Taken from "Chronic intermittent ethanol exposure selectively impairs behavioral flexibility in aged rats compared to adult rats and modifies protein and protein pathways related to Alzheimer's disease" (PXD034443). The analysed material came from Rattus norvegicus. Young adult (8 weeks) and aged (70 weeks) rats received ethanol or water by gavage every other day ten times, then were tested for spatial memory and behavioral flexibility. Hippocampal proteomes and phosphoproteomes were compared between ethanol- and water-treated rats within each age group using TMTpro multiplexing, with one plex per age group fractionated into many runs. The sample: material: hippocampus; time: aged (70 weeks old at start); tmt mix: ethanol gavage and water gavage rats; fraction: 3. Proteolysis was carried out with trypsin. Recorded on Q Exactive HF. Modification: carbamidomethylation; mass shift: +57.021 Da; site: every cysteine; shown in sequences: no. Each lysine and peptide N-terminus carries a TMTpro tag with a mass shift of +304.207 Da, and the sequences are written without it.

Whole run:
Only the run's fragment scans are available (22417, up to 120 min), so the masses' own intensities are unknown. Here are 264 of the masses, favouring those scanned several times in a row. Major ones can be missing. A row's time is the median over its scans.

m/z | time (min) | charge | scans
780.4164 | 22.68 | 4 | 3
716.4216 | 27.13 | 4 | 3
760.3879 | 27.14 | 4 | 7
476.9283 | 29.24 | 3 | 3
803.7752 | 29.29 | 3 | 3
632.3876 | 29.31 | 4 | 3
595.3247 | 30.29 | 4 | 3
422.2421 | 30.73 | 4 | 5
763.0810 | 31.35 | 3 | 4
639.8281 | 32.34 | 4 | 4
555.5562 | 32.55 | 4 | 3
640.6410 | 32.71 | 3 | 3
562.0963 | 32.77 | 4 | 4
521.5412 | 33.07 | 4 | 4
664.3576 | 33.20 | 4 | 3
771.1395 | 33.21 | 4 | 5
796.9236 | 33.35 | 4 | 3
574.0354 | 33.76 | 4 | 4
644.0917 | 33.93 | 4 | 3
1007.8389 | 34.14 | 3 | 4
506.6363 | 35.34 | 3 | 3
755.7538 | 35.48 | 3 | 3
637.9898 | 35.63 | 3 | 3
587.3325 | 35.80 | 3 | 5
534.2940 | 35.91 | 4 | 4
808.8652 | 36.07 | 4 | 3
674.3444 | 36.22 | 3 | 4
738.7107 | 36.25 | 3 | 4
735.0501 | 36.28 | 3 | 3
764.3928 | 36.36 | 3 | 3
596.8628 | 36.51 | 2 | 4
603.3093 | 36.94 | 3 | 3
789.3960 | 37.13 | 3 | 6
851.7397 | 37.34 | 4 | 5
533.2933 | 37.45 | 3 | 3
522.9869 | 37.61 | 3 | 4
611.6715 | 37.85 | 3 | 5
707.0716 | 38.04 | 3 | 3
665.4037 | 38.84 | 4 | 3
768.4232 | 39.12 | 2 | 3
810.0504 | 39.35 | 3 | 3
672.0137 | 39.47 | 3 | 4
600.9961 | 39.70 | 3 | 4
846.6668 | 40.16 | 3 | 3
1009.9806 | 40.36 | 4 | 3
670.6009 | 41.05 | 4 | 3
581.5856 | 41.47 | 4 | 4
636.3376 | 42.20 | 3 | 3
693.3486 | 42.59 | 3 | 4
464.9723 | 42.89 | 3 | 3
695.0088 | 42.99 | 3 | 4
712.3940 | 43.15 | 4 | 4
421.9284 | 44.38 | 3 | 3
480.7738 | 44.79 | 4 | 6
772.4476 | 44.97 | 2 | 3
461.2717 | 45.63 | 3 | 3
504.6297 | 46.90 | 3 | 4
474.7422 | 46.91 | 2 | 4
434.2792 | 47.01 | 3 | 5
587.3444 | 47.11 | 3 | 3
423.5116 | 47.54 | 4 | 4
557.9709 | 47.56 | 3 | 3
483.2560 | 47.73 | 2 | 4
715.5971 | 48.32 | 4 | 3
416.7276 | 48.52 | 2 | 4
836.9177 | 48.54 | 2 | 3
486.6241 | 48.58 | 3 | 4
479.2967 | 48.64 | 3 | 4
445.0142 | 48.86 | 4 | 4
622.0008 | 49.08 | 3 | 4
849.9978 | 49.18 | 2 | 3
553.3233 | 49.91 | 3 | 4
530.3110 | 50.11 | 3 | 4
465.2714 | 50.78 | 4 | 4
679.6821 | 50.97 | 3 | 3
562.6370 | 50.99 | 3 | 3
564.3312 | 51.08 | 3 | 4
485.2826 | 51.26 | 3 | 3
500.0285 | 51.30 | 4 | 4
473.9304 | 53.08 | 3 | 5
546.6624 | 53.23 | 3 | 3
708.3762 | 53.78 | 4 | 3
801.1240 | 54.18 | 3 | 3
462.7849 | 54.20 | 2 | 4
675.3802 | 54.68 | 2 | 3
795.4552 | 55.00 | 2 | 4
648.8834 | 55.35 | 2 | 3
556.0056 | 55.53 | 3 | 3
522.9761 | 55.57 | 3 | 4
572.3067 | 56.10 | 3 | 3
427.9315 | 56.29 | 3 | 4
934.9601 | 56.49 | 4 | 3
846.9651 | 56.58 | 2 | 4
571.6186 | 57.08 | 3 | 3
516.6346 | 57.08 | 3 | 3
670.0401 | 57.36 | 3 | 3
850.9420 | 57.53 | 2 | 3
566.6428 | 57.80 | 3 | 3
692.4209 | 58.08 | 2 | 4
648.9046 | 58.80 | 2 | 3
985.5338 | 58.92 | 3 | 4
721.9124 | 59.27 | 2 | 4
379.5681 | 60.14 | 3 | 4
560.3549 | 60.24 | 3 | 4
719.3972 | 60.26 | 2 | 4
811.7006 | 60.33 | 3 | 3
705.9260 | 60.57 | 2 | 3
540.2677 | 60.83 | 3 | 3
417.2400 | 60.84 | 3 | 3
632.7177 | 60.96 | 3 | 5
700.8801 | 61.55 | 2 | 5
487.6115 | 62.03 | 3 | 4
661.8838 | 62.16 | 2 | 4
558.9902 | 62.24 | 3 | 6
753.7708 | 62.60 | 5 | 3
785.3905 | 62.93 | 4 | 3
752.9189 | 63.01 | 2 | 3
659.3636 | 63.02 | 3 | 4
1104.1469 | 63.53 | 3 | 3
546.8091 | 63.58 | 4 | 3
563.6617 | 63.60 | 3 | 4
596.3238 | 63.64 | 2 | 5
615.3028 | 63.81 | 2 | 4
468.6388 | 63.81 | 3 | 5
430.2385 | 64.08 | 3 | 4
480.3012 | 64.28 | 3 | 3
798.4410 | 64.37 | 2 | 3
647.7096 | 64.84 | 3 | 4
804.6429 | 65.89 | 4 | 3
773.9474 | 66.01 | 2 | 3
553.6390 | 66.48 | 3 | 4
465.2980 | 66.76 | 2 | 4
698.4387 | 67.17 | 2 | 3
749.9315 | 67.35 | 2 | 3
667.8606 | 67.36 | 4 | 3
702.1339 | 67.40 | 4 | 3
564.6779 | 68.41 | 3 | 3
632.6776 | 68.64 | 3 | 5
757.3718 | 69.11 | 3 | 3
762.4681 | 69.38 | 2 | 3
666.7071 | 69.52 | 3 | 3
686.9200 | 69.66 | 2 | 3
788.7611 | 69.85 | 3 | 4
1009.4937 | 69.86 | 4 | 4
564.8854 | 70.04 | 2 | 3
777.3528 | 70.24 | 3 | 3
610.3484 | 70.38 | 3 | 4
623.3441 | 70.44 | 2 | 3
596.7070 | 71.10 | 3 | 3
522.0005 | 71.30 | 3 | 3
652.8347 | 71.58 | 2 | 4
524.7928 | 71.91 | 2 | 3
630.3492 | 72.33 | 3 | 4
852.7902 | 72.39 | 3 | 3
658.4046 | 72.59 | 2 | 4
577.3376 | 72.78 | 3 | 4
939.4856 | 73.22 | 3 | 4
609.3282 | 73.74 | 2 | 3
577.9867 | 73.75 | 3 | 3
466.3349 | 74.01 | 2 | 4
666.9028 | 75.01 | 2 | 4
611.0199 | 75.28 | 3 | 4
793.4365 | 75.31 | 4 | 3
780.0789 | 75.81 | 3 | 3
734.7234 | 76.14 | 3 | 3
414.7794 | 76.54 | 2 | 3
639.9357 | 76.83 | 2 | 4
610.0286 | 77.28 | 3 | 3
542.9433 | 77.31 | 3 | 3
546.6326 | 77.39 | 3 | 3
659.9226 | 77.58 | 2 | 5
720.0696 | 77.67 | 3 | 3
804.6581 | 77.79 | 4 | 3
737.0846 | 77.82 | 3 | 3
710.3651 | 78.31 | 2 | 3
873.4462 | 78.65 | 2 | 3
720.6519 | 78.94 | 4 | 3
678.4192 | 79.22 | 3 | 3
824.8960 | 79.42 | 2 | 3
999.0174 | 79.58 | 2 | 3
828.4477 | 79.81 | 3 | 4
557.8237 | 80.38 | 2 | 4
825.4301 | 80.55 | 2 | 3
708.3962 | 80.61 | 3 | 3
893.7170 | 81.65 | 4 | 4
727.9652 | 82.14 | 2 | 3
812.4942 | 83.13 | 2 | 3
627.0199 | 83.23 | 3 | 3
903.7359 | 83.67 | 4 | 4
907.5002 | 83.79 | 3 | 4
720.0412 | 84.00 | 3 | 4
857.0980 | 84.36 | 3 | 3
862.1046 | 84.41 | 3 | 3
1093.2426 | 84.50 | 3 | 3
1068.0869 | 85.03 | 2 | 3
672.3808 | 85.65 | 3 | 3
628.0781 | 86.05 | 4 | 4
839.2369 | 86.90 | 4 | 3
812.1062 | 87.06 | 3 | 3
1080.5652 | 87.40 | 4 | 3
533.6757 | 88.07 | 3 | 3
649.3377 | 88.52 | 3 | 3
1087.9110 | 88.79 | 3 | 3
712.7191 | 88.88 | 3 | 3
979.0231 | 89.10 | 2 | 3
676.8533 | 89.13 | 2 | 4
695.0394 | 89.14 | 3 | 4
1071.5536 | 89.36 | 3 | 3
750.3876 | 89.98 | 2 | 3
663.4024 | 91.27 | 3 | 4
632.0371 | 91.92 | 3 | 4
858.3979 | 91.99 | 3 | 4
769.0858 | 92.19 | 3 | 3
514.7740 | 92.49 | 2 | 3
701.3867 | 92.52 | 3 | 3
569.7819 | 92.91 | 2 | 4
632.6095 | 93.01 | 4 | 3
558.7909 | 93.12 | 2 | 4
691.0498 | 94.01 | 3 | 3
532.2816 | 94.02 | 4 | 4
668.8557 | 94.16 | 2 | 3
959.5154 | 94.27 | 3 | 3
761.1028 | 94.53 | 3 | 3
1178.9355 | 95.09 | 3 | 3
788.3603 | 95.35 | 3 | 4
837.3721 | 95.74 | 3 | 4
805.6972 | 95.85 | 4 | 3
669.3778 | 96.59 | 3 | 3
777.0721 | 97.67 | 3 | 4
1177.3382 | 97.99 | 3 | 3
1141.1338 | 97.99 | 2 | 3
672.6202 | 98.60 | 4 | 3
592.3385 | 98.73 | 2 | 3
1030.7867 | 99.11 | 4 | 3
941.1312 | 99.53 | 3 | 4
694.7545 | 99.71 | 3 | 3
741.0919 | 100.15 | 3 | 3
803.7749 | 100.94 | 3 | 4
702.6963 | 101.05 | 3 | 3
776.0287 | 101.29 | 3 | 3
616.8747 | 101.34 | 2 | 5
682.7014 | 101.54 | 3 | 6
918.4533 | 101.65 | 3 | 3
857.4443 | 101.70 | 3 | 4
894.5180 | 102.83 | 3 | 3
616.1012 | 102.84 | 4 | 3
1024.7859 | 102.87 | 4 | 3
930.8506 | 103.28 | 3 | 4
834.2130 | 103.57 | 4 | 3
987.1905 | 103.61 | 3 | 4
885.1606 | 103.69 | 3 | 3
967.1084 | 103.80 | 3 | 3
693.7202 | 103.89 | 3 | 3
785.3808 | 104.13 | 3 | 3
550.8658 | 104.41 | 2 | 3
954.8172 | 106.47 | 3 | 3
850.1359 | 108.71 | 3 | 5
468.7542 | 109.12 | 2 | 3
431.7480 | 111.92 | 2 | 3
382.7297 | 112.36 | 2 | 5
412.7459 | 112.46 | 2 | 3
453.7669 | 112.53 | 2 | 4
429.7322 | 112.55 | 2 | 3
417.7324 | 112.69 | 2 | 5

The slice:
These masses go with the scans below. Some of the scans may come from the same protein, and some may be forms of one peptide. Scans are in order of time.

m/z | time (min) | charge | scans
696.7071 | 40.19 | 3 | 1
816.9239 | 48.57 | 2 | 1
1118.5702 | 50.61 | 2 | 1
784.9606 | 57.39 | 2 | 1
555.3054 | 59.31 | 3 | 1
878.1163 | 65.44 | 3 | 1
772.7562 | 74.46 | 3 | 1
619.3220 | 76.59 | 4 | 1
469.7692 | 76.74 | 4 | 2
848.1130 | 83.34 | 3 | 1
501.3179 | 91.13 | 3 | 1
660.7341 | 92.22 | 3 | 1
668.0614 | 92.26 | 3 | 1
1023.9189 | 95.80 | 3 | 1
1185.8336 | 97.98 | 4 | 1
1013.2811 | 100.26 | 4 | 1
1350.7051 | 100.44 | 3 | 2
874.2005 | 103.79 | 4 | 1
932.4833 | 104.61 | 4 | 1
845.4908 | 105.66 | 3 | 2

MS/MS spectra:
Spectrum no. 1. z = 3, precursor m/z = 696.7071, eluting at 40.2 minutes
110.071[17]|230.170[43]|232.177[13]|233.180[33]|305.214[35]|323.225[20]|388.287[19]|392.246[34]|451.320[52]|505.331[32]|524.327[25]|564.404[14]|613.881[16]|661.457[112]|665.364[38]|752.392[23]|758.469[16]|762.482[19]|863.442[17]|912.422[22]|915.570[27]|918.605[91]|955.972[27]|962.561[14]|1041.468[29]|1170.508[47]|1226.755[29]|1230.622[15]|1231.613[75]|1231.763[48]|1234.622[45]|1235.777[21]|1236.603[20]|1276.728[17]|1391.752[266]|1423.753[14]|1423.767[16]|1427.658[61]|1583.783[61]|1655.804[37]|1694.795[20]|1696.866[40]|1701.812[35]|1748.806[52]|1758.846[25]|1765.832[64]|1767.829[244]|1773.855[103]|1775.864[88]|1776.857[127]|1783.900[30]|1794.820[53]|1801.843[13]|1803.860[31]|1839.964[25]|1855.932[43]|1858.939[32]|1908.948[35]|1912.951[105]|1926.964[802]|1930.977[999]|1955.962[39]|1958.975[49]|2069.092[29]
Fragment ions: 110.07 is imm H; 305.21 is whole tag; 505.33 is b2; 524.33 is y5 2+; 752.39 is b4; 912.42 is b5; 1041.47 is b6; 1583.78 is y9
Plausible peptides: {"ISSCCEFKHRR": "strong, 85%"}
From: Glutamate-rich 3 (Erich3, A0A8I6G9B4)

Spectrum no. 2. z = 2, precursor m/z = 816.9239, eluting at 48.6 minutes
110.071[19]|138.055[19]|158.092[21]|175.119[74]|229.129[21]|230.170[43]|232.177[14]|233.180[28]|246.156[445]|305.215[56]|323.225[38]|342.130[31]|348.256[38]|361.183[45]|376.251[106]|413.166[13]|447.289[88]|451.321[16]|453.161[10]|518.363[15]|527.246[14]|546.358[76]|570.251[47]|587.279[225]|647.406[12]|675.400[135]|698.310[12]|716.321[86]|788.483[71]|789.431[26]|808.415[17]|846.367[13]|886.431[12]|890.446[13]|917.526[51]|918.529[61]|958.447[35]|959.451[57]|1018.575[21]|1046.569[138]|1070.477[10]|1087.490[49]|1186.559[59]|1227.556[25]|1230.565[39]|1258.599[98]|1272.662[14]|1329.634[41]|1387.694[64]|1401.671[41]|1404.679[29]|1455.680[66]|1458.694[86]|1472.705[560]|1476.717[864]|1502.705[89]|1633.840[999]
Fragment ions: 158.09 is y1-NH3; 175.12 is y1; 229.13 is y2-NH3; 246.16 is y2; 305.22 is whole tag; 342.13 is PED internal; 348.26 is a1; 361.18 is y3; 376.25 is b1; 413.17 is PEDA internal; 447.29 is b2; 518.36 is a3; 546.36 is b3; 570.25 is y5-NH3; 587.28 is y5; 647.41 is a4; 675.40 is b4; 698.31 is y6-H2O; 716.32 is y6; 788.48 is b5; 808.42 is precursor-NH3 2+; 917.53 is b6; 958.45 is y8; 1018.58 is a7; 1046.57 is b7; 1087.49 is y9; 1186.56 is y10; 1272.66 is b9; 1387.69 is b10
Plausible peptides: {"AAVELEEPEDAR": "very strong, 99%"}
From: Pre-mRNA-processing factor 6 (Prpf6, A1A5S1)

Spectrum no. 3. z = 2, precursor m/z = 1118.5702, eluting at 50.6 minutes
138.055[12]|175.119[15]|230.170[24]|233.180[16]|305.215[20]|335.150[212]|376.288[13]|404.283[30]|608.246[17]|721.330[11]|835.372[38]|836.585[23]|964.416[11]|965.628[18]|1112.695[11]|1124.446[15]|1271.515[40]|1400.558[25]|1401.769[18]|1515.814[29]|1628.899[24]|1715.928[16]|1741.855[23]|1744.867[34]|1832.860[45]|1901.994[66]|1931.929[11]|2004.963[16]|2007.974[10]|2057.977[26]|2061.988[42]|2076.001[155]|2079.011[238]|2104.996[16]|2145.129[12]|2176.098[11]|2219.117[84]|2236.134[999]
Fragment ions: 175.12 is y1; 305.22 is whole tag; 335.15 is y2; 376.29 is a1; 404.28 is b1; 608.25 is y5; 721.33 is y6; 835.37 is y7; 836.59 is b2; 964.42 is y8; 965.63 is b3; 1112.70 is b4; 1124.45 is y9; 1271.52 is y10; 1400.56 is y11; 1401.77 is b6; 1515.81 is b7; 1628.90 is b8; 1715.93 is b9; 1832.86 is y12; 1901.99 is b11; 2236.13 is precursor
Plausible peptides: {"VKEFCENLSADCR": "very strong, 99%"}
From: Protein phosphatase 2 scaffold subunit A alpha (Ppp2r1a, A0ABK0LN53)

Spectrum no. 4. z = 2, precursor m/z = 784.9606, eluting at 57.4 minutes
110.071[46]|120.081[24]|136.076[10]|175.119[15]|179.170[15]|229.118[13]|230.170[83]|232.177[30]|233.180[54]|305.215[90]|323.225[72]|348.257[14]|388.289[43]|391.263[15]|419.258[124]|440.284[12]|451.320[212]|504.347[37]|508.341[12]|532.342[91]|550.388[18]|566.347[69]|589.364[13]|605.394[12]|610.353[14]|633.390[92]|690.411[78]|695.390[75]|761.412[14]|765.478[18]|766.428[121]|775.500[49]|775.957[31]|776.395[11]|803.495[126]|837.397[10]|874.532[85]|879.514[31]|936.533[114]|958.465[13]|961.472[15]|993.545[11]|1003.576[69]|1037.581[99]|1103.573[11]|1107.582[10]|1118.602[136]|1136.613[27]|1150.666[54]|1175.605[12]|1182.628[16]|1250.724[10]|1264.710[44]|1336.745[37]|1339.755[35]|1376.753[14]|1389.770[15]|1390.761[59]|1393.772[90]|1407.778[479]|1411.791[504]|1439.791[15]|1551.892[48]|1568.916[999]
Fragment ions: 305.22 is whole tag; 391.26 is a1; 419.26 is b1; 451.32 is y1; 504.35 is a2; 532.34 is b2; 566.35 is y2; 605.39 is a3; 633.39 is b3; 690.41 is b4; 695.39 is y3; 766.43 is y4; 775.50 is a5; 775.96 is precursor-H2O 2+; 803.50 is b5; 874.53 is b6; 879.51 is y5; 936.53 is y6; 1003.58 is b7; 1037.58 is y7; 1118.60 is b8; 1150.67 is y8; 1568.92 is precursor
Plausible peptides: {"NLTGLAEDK": "very strong, 99%"}
From: E3 ubiquitin-protein ligase makorin-2 (Mkrn2, Q5XI23)

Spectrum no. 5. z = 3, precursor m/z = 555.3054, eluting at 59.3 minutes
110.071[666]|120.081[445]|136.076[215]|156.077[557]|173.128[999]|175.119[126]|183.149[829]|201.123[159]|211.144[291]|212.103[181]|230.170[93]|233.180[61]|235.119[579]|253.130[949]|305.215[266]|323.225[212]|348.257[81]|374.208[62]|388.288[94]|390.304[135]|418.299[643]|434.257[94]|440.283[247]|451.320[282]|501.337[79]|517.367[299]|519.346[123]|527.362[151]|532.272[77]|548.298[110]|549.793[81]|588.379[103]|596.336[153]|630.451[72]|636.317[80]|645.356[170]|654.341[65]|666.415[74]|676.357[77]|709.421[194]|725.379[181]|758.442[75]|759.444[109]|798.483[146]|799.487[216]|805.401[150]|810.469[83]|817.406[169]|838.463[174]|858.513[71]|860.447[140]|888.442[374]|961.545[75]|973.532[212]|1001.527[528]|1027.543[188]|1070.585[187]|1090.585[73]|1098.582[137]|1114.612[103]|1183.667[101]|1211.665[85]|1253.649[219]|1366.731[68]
Fragment ions: 175.12 is y1; 305.22 is whole tag; 434.26 is b1; 532.27 is y4; 548.30 is b2; 645.36 is y5; 676.36 is b3; 758.44 is y6; 759.44 is y6 isotope; 805.40 is b4; 1114.61 is y9
Plausible peptides: {"ENQEVILEEVR picked at isotope +2": "moderate, 80%", "ITAWYAEHRGR": "very weak, 15%"}
The evidence is split between these peptides.
From: Sortilin-related receptor (Sorl1, P0DSP1), if the peptide is right

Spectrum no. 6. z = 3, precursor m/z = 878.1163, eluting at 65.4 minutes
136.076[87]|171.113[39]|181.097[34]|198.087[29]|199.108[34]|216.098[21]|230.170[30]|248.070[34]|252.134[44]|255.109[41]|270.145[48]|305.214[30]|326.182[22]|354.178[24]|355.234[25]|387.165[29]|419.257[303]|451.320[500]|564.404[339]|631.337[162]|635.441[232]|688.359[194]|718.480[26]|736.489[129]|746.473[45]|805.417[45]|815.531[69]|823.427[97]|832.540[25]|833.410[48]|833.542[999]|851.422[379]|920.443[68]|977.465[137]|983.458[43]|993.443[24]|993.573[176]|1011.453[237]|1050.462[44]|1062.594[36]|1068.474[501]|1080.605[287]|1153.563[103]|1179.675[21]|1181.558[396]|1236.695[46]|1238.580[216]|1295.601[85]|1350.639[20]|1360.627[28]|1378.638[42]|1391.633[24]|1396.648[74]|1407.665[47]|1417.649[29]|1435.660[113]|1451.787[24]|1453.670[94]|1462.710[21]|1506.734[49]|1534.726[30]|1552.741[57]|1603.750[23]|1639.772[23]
Fragment ions: 136.08 is imm Y; 171.11 is GL internal; 181.10 is PT-H2O internal; 198.09 is GGT-H2O internal; 199.11 is PT internal; 216.10 is GGT internal; 248.07 is SC internal; 252.13 is PTA-H2O internal; 270.15 is PTA internal; 305.21 is whole tag; 419.26 is b1; 451.32 is y1; 564.40 is y2; 631.34 is b3; 635.44 is y3; 688.36 is b4; 718.48 is y4-H2O; 736.49 is y4; 815.53 is y5-H2O; 823.43 is a5; 833.41 is b5-H2O; 833.54 is y5; 851.42 is b5; 983.46 is a6; 993.44 is b6-H2O; 993.57 is y6; 1011.45 is b6; 1050.46 is b7-H2O; 1062.59 is y7-H2O; 1068.47 is b7; 1080.61 is y7; 1153.56 is a8; 1179.68 is y8; 1181.56 is b8; 1236.70 is y9; 1238.58 is b9; 1295.60 is b10; 1378.64 is b11-H2O; 1396.65 is b11; 1435.66 is b12-H2O; 1451.79 is y12; 1453.67 is b12; 1534.73 is b13-H2O; 1552.74 is b13; 1639.77 is b14
Plausible peptides: {"NPDGYCGLGGTGVSCPTAIK": "very strong, 99%"}
From: Mitochondrial peptide methionine sulfoxide reductase (Msra, Q923M1)

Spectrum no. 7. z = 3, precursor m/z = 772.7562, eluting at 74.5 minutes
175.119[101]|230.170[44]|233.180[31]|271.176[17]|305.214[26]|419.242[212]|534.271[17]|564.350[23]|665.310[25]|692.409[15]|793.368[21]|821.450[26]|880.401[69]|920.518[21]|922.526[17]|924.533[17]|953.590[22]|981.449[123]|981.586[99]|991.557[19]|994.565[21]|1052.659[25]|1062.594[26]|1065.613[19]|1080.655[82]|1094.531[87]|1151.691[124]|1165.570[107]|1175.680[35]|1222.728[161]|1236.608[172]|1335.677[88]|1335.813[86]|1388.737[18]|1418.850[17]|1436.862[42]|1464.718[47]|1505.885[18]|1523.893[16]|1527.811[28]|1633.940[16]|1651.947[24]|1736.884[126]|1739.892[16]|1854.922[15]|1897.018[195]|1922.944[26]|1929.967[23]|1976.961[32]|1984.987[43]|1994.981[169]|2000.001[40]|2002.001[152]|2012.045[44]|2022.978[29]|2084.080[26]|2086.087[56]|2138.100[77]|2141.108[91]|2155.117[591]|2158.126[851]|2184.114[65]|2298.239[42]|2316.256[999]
Fragment ions: 175.12 is y1; 271.18 is y2-NH3; 305.21 is whole tag; 419.24 is y3; 534.27 is y4; 665.31 is y5; 793.37 is y6; 880.40 is y7; 953.59 is a3; 981.45 is y8; 981.59 is b3; 1052.66 is a4; 1080.66 is b4; 1094.53 is y9; 1151.69 is b5; 1165.57 is y10; 1222.73 is b6; 1236.61 is y11; 1335.68 is y12; 1335.81 is b7; 1418.85 is b8-H2O; 1436.86 is b8; 1464.72 is y13; 1505.89 is b9-H2O; 1523.89 is b9; 1633.94 is b10-H2O; 1651.95 is b10; 1897.02 is y14; 2012.05 is b13-NH3; 2316.26 is precursor
Plausible peptides: {"DKEVAALTSQMDMLR": "very strong, 99%"}
From: CAP-Gly domain-containing linker protein 2 (Clip2, O55156)

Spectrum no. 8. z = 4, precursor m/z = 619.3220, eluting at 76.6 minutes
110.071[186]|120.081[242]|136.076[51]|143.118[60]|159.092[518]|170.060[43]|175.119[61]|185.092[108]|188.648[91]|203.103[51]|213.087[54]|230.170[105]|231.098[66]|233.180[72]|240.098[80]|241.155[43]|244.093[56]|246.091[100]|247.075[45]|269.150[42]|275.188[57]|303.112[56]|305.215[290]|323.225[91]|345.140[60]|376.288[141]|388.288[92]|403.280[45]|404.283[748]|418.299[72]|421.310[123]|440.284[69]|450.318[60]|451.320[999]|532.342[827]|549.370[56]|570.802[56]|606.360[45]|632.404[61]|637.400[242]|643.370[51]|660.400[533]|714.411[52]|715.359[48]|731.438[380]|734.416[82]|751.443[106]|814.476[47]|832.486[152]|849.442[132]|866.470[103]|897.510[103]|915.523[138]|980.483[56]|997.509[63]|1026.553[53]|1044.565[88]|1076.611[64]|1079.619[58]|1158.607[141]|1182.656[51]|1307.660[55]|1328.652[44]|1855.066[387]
Fragment ions: 159.09 is imm W; 185.09 is TT-H2O internal; 203.10 is TT internal; 213.09 is TE-H2O internal; 231.10 is TE internal; 244.09 is EN internal; 246.09 is NM internal; 247.08 is MD internal; 303.11 is NMG internal; 305.22 is whole tag; 345.14 is TEN internal; 376.29 is a1; 404.28 is b1; 451.32 is y1; 532.34 is b2; 632.40 is a3; 637.40 is y2; 643.37 is b3-NH3; 660.40 is b3; 714.41 is b4-NH3; 731.44 is b4; 734.42 is y3-NH3; 751.44 is y3; 814.48 is b5-H2O; 832.49 is b5; 849.44 is y4-NH3; 866.47 is y4; 915.52 is b6-H2O; 980.48 is y5-NH3; 997.51 is y5; 1044.57 is b7-H2O; 1158.61 is b8-H2O; 1307.66 is b9
Plausible peptides: {"VQQATTENMGLMDNWK": "very strong, 99%"}
From: CAP-Gly domain-containing linker protein 2 (Clip2, O55156)

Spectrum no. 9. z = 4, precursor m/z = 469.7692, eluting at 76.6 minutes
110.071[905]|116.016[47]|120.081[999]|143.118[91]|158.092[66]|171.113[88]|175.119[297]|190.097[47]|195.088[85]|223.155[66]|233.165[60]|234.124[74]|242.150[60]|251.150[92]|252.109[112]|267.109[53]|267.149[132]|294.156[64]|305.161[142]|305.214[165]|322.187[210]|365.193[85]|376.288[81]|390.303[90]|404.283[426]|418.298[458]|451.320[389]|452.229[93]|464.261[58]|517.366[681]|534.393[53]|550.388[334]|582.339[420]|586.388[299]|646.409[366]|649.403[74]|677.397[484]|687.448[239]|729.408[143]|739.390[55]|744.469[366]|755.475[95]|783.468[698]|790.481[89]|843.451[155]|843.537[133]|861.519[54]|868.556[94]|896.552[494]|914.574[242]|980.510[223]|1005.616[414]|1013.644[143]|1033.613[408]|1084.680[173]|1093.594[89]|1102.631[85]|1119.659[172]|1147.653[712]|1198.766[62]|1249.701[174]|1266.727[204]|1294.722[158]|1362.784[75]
Fragment ions: 110.07 is imm H; 120.08 is imm F; 158.09 is y1-NH3; 175.12 is y1; 223.16 is HL-CO internal; 251.15 is HL internal; 252.11 is HN internal; 267.11 is EH internal; 305.16 is y2-NH3; 305.21 is whole tag; 322.19 is y2; 365.19 is LHN internal; 390.30 is a1; 418.30 is b1; 452.23 is y3-NH3; 517.37 is b2; 582.34 is y4; 646.41 is b3; 729.41 is y5; 755.48 is a4; 783.47 is b4; 843.45 is y6; 868.56 is a5; 896.55 is b5; 980.51 is y7; 1005.62 is a6; 1033.61 is b6; 1093.59 is y8; 1119.66 is a7; 1147.65 is b7; 1266.73 is a8; 1294.72 is b8
Plausible peptides: {"LVEHLHNFIFFR": "very strong, 99%"}
From: ATP-binding cassette sub-family D member 3 (Abcd3, P16970)

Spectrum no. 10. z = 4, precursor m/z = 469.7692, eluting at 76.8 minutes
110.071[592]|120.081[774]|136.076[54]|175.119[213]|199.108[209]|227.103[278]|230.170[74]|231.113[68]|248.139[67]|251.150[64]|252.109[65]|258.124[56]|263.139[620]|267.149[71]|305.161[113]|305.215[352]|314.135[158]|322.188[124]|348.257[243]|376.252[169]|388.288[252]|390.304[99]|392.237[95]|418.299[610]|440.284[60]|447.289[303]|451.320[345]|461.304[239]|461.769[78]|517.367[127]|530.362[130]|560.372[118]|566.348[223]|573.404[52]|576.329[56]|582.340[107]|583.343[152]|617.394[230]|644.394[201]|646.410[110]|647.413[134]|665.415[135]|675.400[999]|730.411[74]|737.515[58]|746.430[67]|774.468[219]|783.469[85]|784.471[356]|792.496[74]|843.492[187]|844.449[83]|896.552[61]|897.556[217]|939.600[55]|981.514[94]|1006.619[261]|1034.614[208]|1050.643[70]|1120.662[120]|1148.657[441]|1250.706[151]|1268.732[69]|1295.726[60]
The same precursor as scan 9 and at about the same time. Recurring here: that scan's b1, b2, b3, b4, b5, y1, y2 and y4.
Fragment ions: 110.07 is imm H; 120.08 is imm F; 175.12 is y1; 305.16 is y2-NH3; 305.22 is whole tag; 322.19 is y2; 390.30 is a1; 392.24 is b4 2+; 418.30 is b1; 517.37 is b2; 582.34 is y4; 646.41 is b3; 783.47 is b4; 896.55 is b5
Plausible peptides: {"LVEHLHNFIFFR": "very strong, 99%"}
From: ATP-binding cassette sub-family D member 3 (Abcd3, P16970)

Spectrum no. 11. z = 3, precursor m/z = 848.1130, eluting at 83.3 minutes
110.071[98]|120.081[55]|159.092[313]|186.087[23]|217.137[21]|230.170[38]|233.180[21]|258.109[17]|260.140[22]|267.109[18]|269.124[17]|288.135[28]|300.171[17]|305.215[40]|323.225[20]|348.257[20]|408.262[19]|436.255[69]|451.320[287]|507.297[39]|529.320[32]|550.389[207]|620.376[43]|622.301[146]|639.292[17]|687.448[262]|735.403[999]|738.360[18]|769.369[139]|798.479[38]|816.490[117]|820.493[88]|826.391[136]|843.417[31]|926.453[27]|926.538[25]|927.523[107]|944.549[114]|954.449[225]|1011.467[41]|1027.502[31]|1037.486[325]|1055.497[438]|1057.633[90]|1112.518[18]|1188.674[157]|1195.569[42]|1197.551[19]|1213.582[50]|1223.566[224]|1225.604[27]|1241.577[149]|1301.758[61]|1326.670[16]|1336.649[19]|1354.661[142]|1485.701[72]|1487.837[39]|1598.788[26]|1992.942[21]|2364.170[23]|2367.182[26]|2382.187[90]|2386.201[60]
Fragment ions: 110.07 is imm H; 120.08 is imm F; 159.09 is imm W; 186.09 is GQ internal; 258.11 is QE internal; 260.14 is TW-CO internal; 267.11 is EH internal; 288.14 is TW internal; 300.17 is WI internal; 305.22 is whole tag; 451.32 is y1; 529.32 is y6 2+; 550.39 is y2; 622.30 is b3; 687.45 is y3; 769.37 is b4; 798.48 is y4-H2O; 816.49 is y4; 826.39 is b5; 926.45 is a6; 926.54 is y5-H2O; 927.52 is y5-NH3; 944.55 is y5; 954.45 is b6; 1027.50 is a7; 1037.49 is b7-H2O; 1055.50 is b7; 1057.63 is y6; 1188.67 is y7; 1213.58 is a8; 1223.57 is b8-H2O; 1241.58 is b8; 1301.76 is y8; 1326.67 is a9; 1336.65 is b9-H2O; 1354.66 is b9; 1485.70 is b10; 1487.84 is y9; 1598.79 is b11; 1992.94 is b14
Plausible peptides: {"SDDFGQTWIMIQEHVK": "very strong, 99%"}
From: Sortilin-related receptor (Sorl1, P0DSP1)

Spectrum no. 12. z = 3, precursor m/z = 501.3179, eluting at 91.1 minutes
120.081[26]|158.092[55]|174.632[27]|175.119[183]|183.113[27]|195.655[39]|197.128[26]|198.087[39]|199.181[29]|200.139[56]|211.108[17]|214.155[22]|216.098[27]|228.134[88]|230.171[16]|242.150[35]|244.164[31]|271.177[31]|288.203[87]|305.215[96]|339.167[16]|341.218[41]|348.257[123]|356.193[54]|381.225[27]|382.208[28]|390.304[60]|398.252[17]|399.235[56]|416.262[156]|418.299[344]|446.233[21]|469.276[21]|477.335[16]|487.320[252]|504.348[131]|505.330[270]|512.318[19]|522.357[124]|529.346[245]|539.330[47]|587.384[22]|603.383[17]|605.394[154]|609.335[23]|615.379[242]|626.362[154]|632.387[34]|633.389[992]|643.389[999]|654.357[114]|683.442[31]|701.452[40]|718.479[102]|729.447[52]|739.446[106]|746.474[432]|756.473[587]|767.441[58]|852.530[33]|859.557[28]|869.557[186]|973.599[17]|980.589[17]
Fragment ions: 158.09 is y1-NH3; 175.12 is y1; 198.09 is SQ-H2O internal; 200.14 is LN-CO internal; 214.16 is QL-CO internal; 216.10 is SQ internal; 228.13 is LN internal; 242.15 is QL internal; 271.18 is y2-NH3; 288.20 is y2; 305.22 is whole tag; 341.22 is LLN internal; 356.19 is NLQ internal; 390.30 is a1; 398.25 is y3-H2O; 399.24 is y3-NH3; 416.26 is y3; 418.30 is b1; 469.28 is QLLN internal; 477.34 is a2; 487.32 is b2-H2O; 505.33 is b2; 512.32 is y4-NH3; 529.35 is y4; 605.39 is a3; 615.38 is b3-H2O; 626.36 is y5-NH3; 633.39 is b3; 643.39 is y5; 718.48 is a4; 729.45 is b4-NH3; 739.45 is y6-NH3; 746.47 is b4; 756.47 is y6; 852.53 is y7-NH3; 859.56 is b5; 869.56 is y7; 973.60 is b6; 980.59 is y8-NH3
Plausible peptides: {"LSQLLNLQLR": "very strong, 99%"}
From: Sortilin-related receptor (Sorl1, P0DSP1)

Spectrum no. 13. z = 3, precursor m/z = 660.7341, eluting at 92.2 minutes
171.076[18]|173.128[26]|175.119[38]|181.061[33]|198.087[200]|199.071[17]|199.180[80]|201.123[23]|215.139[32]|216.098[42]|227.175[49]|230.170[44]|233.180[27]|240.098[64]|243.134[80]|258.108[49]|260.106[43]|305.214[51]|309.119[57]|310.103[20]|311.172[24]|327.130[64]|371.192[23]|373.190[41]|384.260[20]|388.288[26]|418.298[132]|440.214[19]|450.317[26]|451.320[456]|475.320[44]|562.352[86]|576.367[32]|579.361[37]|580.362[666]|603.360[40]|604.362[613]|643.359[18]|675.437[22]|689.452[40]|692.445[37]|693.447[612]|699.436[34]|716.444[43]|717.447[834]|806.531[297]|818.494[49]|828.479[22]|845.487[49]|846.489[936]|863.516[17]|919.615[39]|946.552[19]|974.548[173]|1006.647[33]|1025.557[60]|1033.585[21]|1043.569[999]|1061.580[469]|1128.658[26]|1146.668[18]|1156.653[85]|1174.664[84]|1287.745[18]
Fragment ions: 173.13 is SL-CO internal; 198.09 is QS-H2O internal; 199.18 is LL-CO internal; 201.12 is SL internal; 215.14 is EL-CO internal; 216.10 is QS internal; 227.18 is LL internal; 240.10 is EQ-H2O internal; 243.13 is EL internal; 258.11 is EQ internal; 305.21 is whole tag; 371.19 is LEQ internal; 418.30 is b1; 451.32 is y1; 475.32 is b2; 562.35 is y2-H2O; 576.37 is a3; 580.36 is y2; 604.36 is b3; 675.44 is y3-H2O; 689.45 is a4; 693.45 is y3; 699.44 is b4-H2O; 717.45 is b4; 806.53 is y4; 818.49 is a5; 828.48 is b5-H2O; 846.49 is b5; 919.62 is y5; 946.55 is a6; 974.55 is b6; 1006.65 is y6; 1033.59 is a7; 1043.57 is b7-H2O; 1061.58 is b7; 1146.67 is a8; 1156.65 is b8-H2O; 1174.66 is b8; 1287.75 is b9
Plausible peptides: {"IGELEQSLLLEK": "very strong, 99%"}
From: CAP-Gly domain-containing linker protein 2 (Clip2, O55156)

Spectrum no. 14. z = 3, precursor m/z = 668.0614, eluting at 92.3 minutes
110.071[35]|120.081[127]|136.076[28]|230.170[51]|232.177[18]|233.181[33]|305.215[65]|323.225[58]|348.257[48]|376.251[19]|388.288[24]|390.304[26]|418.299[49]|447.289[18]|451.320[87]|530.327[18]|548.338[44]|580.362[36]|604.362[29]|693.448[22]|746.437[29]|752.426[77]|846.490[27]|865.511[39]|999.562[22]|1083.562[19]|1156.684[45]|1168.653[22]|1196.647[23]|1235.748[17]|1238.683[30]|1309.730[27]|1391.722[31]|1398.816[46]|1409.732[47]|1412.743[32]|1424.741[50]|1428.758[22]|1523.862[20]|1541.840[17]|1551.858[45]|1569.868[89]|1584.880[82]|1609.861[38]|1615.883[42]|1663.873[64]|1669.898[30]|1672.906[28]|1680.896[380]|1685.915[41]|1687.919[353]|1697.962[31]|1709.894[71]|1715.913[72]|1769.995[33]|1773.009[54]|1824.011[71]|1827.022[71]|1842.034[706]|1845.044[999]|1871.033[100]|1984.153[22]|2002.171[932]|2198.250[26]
Fragment ions: none
Plausible peptides: unknown

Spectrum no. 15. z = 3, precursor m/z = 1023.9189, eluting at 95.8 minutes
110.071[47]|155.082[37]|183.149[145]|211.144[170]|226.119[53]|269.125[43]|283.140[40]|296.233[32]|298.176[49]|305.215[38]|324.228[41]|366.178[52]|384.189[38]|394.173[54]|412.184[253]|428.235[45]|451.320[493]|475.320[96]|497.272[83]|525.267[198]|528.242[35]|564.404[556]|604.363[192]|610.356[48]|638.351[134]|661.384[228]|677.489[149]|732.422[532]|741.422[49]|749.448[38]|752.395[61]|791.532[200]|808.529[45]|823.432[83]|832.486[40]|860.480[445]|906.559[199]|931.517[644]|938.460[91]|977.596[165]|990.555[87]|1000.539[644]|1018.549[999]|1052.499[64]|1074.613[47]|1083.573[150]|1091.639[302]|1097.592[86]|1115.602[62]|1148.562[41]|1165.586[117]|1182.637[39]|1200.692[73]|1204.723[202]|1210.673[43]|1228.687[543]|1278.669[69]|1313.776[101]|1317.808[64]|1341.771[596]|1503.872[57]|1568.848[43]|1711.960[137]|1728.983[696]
Fragment ions: 155.08 is PG internal; 183.15 is PL-CO internal; 211.14 is PL internal; 226.12 is PGA internal; 283.14 is PGAG internal; 298.18 is SPL internal; 305.22 is whole tag; 324.23 is PLI internal; 384.19 is QASP internal; 412.18 is PGAGE internal; 451.32 is y1; 475.32 is b2; 525.27 is PGAGEI internal; 564.40 is y2; 604.36 is b3; 661.38 is b4; 677.49 is y3; 732.42 is b5; 791.53 is y4; 832.49 is a6; 860.48 is b6; 906.56 is y5; 931.52 is b7; 977.60 is y6; 990.56 is a8; 1000.54 is b8-H2O; 1018.55 is b8; 1074.61 is y7-NH3; 1091.64 is y7; 1097.59 is b9-H2O; 1115.60 is b9; 1200.69 is a10; 1204.72 is y8; 1210.67 is b10-H2O; 1228.69 is b10; 1313.78 is a11; 1317.81 is y9; 1341.77 is b11; 1503.87 is y11; 1711.96 is y14-NH3; 1728.98 is y14
Plausible peptides: {"GIEGAQASPLIPGAGEIINADNIIK": "very strong, 99%"}
From: ATP-binding cassette sub-family D member 3 (Abcd3, P16970)

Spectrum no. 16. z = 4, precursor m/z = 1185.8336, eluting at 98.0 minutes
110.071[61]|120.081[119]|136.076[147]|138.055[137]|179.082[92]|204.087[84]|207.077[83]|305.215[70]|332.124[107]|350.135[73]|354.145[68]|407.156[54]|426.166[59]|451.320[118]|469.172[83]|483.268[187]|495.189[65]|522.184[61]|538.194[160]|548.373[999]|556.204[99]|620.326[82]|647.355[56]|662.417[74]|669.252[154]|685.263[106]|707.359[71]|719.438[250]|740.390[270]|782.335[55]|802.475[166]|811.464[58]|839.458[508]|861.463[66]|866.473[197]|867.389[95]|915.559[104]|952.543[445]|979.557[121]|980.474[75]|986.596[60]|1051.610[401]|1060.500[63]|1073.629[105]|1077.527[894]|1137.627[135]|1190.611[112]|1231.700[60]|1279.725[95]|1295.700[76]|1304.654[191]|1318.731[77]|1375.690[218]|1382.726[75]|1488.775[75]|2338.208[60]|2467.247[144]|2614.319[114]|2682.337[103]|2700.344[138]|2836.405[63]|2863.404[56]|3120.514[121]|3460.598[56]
Fragment ions: 110.07 is imm H; 120.08 is imm F; 136.08 is imm Y; 305.22 is whole tag; 483.27 is y4; 620.33 is y5; 707.36 is y6; 740.39 is b4; 811.46 is a5; 839.46 is b5; 867.39 is y7; 952.54 is b6; 980.47 is y8; 1051.61 is b7; 1060.50 is y9-NH3; 1077.53 is y9; 1190.61 is y10; 1279.73 is b9; 1304.65 is y11; 1318.73 is b10-H2O; 1375.69 is y12; 1488.78 is y13; 2338.21 is b18; 2467.25 is b19; 2614.32 is b20
Plausible peptides: {"TYGNVLVLDGVIQCTERDEFSYQEMIANLPLCSHPNPR": "strong, 90%"}
From: Spermidine synthase (Srm, M0RCX8)

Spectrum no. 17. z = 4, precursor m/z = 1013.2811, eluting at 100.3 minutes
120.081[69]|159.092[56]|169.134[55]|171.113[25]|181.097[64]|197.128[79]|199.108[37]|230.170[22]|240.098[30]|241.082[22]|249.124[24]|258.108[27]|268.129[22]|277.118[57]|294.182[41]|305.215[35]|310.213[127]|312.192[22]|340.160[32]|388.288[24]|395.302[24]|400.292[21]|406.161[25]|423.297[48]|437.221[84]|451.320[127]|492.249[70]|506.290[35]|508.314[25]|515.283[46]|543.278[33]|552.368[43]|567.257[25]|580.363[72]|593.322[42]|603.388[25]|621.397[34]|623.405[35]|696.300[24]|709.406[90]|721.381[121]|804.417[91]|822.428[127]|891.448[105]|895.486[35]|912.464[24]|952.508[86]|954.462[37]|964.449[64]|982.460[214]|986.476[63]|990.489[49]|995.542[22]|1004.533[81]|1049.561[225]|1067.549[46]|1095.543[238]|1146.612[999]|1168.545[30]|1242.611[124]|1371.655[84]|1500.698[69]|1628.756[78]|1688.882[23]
Fragment ions: 120.08 is imm F; 159.09 is imm W; 169.13 is PV-CO internal; 171.11 is GL internal; 181.10 is PT-H2O internal; 197.13 is PV internal; 199.11 is PT internal; 240.10 is EQ-H2O internal; 249.12 is FE-CO internal; 258.11 is EQ internal; 277.12 is FE internal; 294.18 is PTL-H2O internal; 305.22 is whole tag; 310.21 is LPV internal; 312.19 is PTL internal; 406.16 is FEE internal; 423.30 is LPVL internal; 451.32 is y1; 506.29 is b3; 508.31 is PTLPV internal; 543.28 is PTSSGL internal; 567.26 is PPGWE internal; 580.36 is y2; 593.32 is b4; 621.40 is PTLPVL internal; 696.30 is PPGWEE internal; 709.41 is y3; 721.38 is b5; 804.42 is b6-H2O; 822.43 is b6; 895.49 is y4; 952.51 is y5; 954.46 is a7; 964.45 is b7-H2O; 982.46 is b7; 1049.56 is y6; 1067.55 is a8; 1095.54 is b8; 1146.61 is y7; 1242.61 is b9; 1371.66 is b10; 1500.70 is b11; 1628.76 is b12; 1688.88 is y13
Plausible peptides: {"GGSSQTCIFEEQPTLPVLLPTSSGLPPGWEEK": "very strong, 99%"}
From: E3 ubiquitin-protein ligase NEDD4 (Nedd4, Q62940)

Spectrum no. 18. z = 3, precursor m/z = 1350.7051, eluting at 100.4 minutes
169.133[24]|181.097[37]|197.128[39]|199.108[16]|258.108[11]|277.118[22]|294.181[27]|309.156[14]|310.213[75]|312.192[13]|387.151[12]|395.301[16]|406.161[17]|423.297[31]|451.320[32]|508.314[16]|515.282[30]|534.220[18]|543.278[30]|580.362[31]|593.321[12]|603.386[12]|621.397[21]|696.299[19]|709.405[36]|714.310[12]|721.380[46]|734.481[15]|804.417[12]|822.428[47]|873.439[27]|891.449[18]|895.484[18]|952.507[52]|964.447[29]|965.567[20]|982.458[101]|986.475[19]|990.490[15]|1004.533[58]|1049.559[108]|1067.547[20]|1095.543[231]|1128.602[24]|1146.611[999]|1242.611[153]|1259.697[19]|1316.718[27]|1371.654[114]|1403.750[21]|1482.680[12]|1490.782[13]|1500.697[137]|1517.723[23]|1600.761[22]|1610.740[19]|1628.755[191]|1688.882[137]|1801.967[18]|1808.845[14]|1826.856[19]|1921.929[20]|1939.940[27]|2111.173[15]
Same neutral mass as scan 17, in a different charge state and at about the same time. Shared peaks include scan 17's y1, y2, y3, y4, y5, y6, y7 and y13.
Fragment ions: 169.13 is PV-CO internal; 181.10 is PT-H2O internal; 197.13 is PV internal; 199.11 is PT internal; 258.11 is EQ internal; 277.12 is FE internal; 294.18 is PTL-H2O internal; 310.21 is LPV internal; 312.19 is PTL internal; 387.15 is EEQ internal; 406.16 is FEE internal; 423.30 is LPVL internal; 451.32 is y1; 508.31 is PTLPV internal; 534.22 is FEEQ internal; 543.28 is PTSSGL internal; 580.36 is y2; 593.32 is b4; 621.40 is PTLPVL internal; 696.30 is PPGWEE internal; 709.41 is y3; 721.38 is b5; 804.42 is b6-H2O; 822.43 is b6; 895.48 is y4; 952.51 is y5; 964.45 is b7-H2O; 982.46 is b7; 1049.56 is y6; 1067.55 is a8; 1095.54 is b8; 1128.60 is y7-H2O; 1146.61 is y7; 1242.61 is b9; 1259.70 is y8; 1316.72 is y9; 1371.65 is b10; 1403.75 is y10; 1482.68 is b11-H2O; 1490.78 is y11; 1500.70 is b11; 1600.76 is a12; 1610.74 is b12-H2O; 1628.76 is b12; 1688.88 is y13; 1801.97 is y14; 1808.85 is b14-H2O; 1826.86 is b14; 1921.93 is b15-H2O; 1939.94 is b15; 2111.17 is y17
Plausible peptides: {"GGSSQTCIFEEQPTLPVLLPTSSGLPPGWEEK": "very strong, 99%"}
From: E3 ubiquitin-protein ligase NEDD4 (Nedd4, Q62940)

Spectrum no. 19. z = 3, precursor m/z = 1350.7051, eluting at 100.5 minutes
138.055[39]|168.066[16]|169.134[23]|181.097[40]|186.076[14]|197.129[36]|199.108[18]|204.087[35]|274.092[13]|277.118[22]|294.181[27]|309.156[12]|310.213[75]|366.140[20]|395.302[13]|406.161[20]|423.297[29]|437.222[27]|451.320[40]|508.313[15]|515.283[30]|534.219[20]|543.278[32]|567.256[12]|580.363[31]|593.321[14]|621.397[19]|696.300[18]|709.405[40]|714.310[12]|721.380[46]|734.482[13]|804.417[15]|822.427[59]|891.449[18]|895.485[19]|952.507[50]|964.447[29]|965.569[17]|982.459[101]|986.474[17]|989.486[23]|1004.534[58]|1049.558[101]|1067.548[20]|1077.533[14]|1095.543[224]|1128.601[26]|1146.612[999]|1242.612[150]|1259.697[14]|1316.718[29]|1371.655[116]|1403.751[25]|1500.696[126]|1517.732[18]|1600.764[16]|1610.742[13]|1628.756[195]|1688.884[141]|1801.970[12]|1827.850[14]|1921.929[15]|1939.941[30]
The same precursor as scan 18 and at about the same time. Recurring here: scan 18's y5, y6, y7, y8, y9, y10, y13 and y14.
Fragment ions: 169.13 is PV-CO internal; 181.10 is PT-H2O internal; 197.13 is PV internal; 199.11 is PT internal; 277.12 is FE internal; 310.21 is LPV internal; 406.16 is FEE internal; 423.30 is LPVL internal; 451.32 is y1; 508.31 is PTLPV internal; 534.22 is FEEQ internal; 543.28 is PTSSGL internal; 567.26 is PPGWE internal; 580.36 is y2; 593.32 is b4; 621.40 is PTLPVL internal; 696.30 is PPGWEE internal; 709.41 is y3; 721.38 is b5; 804.42 is b6-H2O; 822.43 is b6; 895.49 is y4; 952.51 is y5; 964.45 is b7-H2O; 982.46 is b7; 1049.56 is y6; 1067.55 is a8; 1077.53 is b8-H2O; 1095.54 is b8; 1128.60 is y7-H2O; 1146.61 is y7; 1242.61 is b9; 1259.70 is y8; 1316.72 is y9; 1371.66 is b10; 1403.75 is y10; 1500.70 is b11; 1600.76 is a12; 1610.74 is b12-H2O; 1628.76 is b12; 1688.88 is y13; 1801.97 is y14; 1921.93 is b15-H2O; 1939.94 is b15
Plausible peptides: {"GGSSQTCIFEEQPTLPVLLPTSSGLPPGWEEK": "very strong, 99%"}
From: E3 ubiquitin-protein ligase NEDD4 (Nedd4, Q62940)

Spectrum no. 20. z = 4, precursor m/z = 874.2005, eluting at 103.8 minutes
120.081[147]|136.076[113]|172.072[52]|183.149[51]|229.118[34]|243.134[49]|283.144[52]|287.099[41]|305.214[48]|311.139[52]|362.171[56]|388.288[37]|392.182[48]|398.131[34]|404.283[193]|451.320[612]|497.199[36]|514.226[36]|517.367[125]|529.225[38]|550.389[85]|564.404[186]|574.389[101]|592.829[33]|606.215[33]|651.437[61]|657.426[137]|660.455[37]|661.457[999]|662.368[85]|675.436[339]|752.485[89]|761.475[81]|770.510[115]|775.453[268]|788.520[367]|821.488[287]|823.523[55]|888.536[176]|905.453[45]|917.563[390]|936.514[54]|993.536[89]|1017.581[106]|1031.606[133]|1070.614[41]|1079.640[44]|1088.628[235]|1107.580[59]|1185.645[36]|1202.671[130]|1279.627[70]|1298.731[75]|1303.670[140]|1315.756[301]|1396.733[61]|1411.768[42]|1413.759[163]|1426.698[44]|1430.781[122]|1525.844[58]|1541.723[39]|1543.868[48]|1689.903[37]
Fragment ions: 120.08 is imm F; 136.08 is imm Y; 172.07 is NG internal; 229.12 is LD internal; 243.13 is LE internal; 283.14 is YF-CO internal; 287.10 is GDN internal; 305.21 is whole tag; 311.14 is YF internal; 362.17 is FVD internal; 392.18 is DLY internal; 404.28 is b1; 451.32 is y1; 517.37 is b2; 564.40 is y2; 574.39 is b3; 657.43 is b4-H2O; 661.46 is y3; 675.44 is b4; 770.51 is b5-H2O; 788.52 is b5; 821.49 is y4; 917.56 is b6; 936.51 is y5; 993.54 is y6; 1031.61 is b7; 1070.61 is b8-H2O; 1088.63 is b8; 1107.58 is y7; 1185.65 is b9-NH3; 1202.67 is b9; 1279.63 is y9; 1298.73 is b10-NH3; 1315.76 is b10; 1413.76 is b11-NH3; 1426.70 is y10; 1430.78 is b11; 1525.84 is b12-H2O; 1541.72 is y11; 1543.87 is b12; 1689.90 is b13-NH3
Plausible peptides: {"VLGTLENGNLDLYFVDFGDNGDCPLK": "very strong, 99%"}
From: Tudor and KH domain-containing protein (Tdrkh, A6K2Q7)

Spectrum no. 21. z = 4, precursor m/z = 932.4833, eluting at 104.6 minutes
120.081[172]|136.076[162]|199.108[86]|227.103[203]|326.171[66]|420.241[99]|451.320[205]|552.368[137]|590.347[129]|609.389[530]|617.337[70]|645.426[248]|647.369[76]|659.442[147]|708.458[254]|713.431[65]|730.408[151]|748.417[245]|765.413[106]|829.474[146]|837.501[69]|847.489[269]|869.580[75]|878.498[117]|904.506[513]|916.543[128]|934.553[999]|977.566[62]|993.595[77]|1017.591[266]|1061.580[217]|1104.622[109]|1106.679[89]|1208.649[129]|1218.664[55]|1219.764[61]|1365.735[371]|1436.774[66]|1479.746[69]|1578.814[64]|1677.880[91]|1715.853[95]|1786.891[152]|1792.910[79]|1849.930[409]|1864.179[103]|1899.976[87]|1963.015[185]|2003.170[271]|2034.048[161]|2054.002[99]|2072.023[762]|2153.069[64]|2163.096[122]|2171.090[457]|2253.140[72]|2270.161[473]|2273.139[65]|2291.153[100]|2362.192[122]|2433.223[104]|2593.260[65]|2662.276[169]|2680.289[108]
Fragment ions: 120.08 is imm F; 136.08 is imm Y; 199.11 is PE-CO internal; 227.10 is PE internal; 326.17 is PEV internal; 420.24 is b1; 451.32 is y1; 552.37 is y2; 590.35 is b3; 609.39 is y3; 647.37 is b4; 708.46 is y4; 730.41 is b5-H2O; 748.42 is b5; 829.47 is b6-H2O; 837.50 is y5; 847.49 is b6; 904.51 is b7; 916.54 is y6-H2O; 934.55 is y6; 1017.59 is b8; 1104.62 is b9; 1218.66 is b10; 1365.74 is b11; 1436.77 is b12; 1715.85 is b14; 1786.89 is b15; 1899.98 is b16; 2054.00 is b18-H2O; 2072.02 is b18; 2153.07 is b19-H2O; 2163.10 is y17; 2171.09 is b19; 2253.14 is b20-NH3; 2270.16 is b20; 2273.14 is y18-H2O; 2291.15 is y18; 2362.19 is y19; 2433.22 is b21; 2593.26 is b22; 2662.28 is b23-H2O; 2680.29 is b23
Plausible peptides: {"DGIGTVGISNFAQEALGDVVYCSLPEVGTK + a sodium ion in place of a proton (+21.982 Da) (site open)": "strong, 90%"}
From: Glycine cleavage system H protein, mitochondrial (Gcsh, Q5I0P2)

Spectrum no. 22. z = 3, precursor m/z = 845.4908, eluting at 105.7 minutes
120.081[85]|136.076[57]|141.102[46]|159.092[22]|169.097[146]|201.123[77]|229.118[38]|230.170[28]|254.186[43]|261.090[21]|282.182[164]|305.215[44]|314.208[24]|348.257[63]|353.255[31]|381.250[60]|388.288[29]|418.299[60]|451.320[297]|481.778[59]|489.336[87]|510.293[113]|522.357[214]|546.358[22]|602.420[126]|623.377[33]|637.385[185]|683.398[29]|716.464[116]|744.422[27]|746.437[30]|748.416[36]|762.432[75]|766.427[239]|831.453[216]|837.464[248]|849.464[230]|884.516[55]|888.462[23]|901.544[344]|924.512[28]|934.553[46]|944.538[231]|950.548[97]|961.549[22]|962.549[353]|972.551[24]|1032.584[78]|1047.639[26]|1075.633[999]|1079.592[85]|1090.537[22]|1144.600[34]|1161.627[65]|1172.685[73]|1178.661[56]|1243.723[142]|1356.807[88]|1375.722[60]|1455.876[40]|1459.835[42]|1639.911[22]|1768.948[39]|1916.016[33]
Fragment ions: 141.10 is PA-CO internal; 169.10 is PA internal; 201.12 is LS internal; 229.12 is VE internal; 282.18 is LPA internal; 305.22 is whole tag; 314.21 is SLL internal; 381.25 is PAIV internal; 451.32 is y1; 510.29 is PAIVE internal; 522.36 is y2; 546.36 is b2; 623.38 is PAIVEL internal; 637.39 is y3; 744.42 is b4-H2O; 748.42 is y4-H2O; 762.43 is b4; 766.43 is y4; 831.45 is b5-H2O; 837.46 is y5; 849.46 is b5; 934.55 is a6; 944.54 is b6-H2O; 950.55 is y6; 962.55 is b6; 1047.64 is a7; 1075.63 is b7; 1079.59 is y7; 1161.63 is y8-NH3; 1172.69 is b8; 1178.66 is y8; 1243.72 is b9; 1356.81 is b10; 1455.88 is b11; 1459.84 is y11
Plausible peptides: {"QLSQ(+0.98)SLLPAIVELAEDAK": "strong, 85%", "Q(+0.98)LSQSLLPAIVELAEDAK": "very weak, 5%", "LQSQ(+0.98)SLLPAIVELAEDAK": "very weak, 5%"}
From: Protein phosphatase 2 scaffold subunit A alpha (Ppp2r1a, A0ABK0LN53)

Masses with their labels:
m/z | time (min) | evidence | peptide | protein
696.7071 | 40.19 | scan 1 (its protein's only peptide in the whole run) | ISSCCEFKHRR | Erich3 (rests on one peptide)
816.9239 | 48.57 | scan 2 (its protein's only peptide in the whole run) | AAVELEEPEDAR | Prpf6 (rests on one peptide)
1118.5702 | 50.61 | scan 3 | VKEFCENLSADCR | Ppp2r1a
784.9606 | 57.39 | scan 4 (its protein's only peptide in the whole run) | NLTGLAEDK | Mkrn2 (rests on one peptide)
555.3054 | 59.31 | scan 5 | ENQEVILEEVR picked at isotope +2 (uncertain) | Sorl1, if the peptide is right
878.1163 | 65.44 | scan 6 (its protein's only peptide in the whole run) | NPDGYCGLGGTGVSCPTAIK | Msra (rests on one peptide)
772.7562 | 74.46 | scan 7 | DKEVAALTSQMDMLR | Clip2
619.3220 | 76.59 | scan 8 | VQQATTENMGLMDNWK | Clip2
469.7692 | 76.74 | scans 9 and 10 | LVEHLHNFIFFR | Abcd3
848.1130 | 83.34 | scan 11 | SDDFGQTWIMIQEHVK | Sorl1
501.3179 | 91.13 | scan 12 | LSQLLNLQLR | Sorl1
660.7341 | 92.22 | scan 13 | IGELEQSLLLEK | Clip2
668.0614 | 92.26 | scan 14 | unknown | -
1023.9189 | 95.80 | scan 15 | GIEGAQASPLIPGAGEIINADNIIK | Abcd3
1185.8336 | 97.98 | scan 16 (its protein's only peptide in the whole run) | TYGNVLVLDGVIQCTERDEFSYQEMIANLPLCSHPNPR | Srm (rests on one peptide)
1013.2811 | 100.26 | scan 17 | GGSSQTCIFEEQPTLPVLLPTSSGLPPGWEEK | Nedd4
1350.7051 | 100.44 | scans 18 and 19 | GGSSQTCIFEEQPTLPVLLPTSSGLPPGWEEK | Nedd4
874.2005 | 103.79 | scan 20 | VLGTLENGNLDLYFVDFGDNGDCPLK | Tdrkh
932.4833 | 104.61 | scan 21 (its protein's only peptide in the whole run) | DGIGTVGISNFAQEALGDVVYCSLPEVGTK, carrying a sodium ion in place of a proton (+21.982 Da) at an undetermined site | Gcsh (rests on one peptide)
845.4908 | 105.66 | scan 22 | QLSQ(+0.98)SLLPAIVELAEDAK (site uncertain) | Ppp2r1a

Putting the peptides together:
- Scans 3 and 22: 2 peptides of Protein phosphatase 2 scaffold subunit A alpha (Ppp2r1a, A0ABK0LN53). These scans cover residues 310-322 and 403-420 of its 593 residues.
- Scans 7, 8 and 13: 3 peptides of CAP-Gly domain-containing linker protein 2 (Clip2, O55156). These scans cover residues 471-482, 600-615 and 836-850 of its 1046 residues.
- Scans 9, 10 and 15: 2 peptides of ATP-binding cassette sub-family D member 3 (Abcd3, P16970). These scans cover residues 299-310 and 417-441 of its 659 residues.
- Scans 11 and 12: 2 peptides of Sortilin-related receptor (Sorl1, P0DSP1). These scans cover residues 234-249 and 481-490 of its 2215 residues. Scan 5 may belong here too.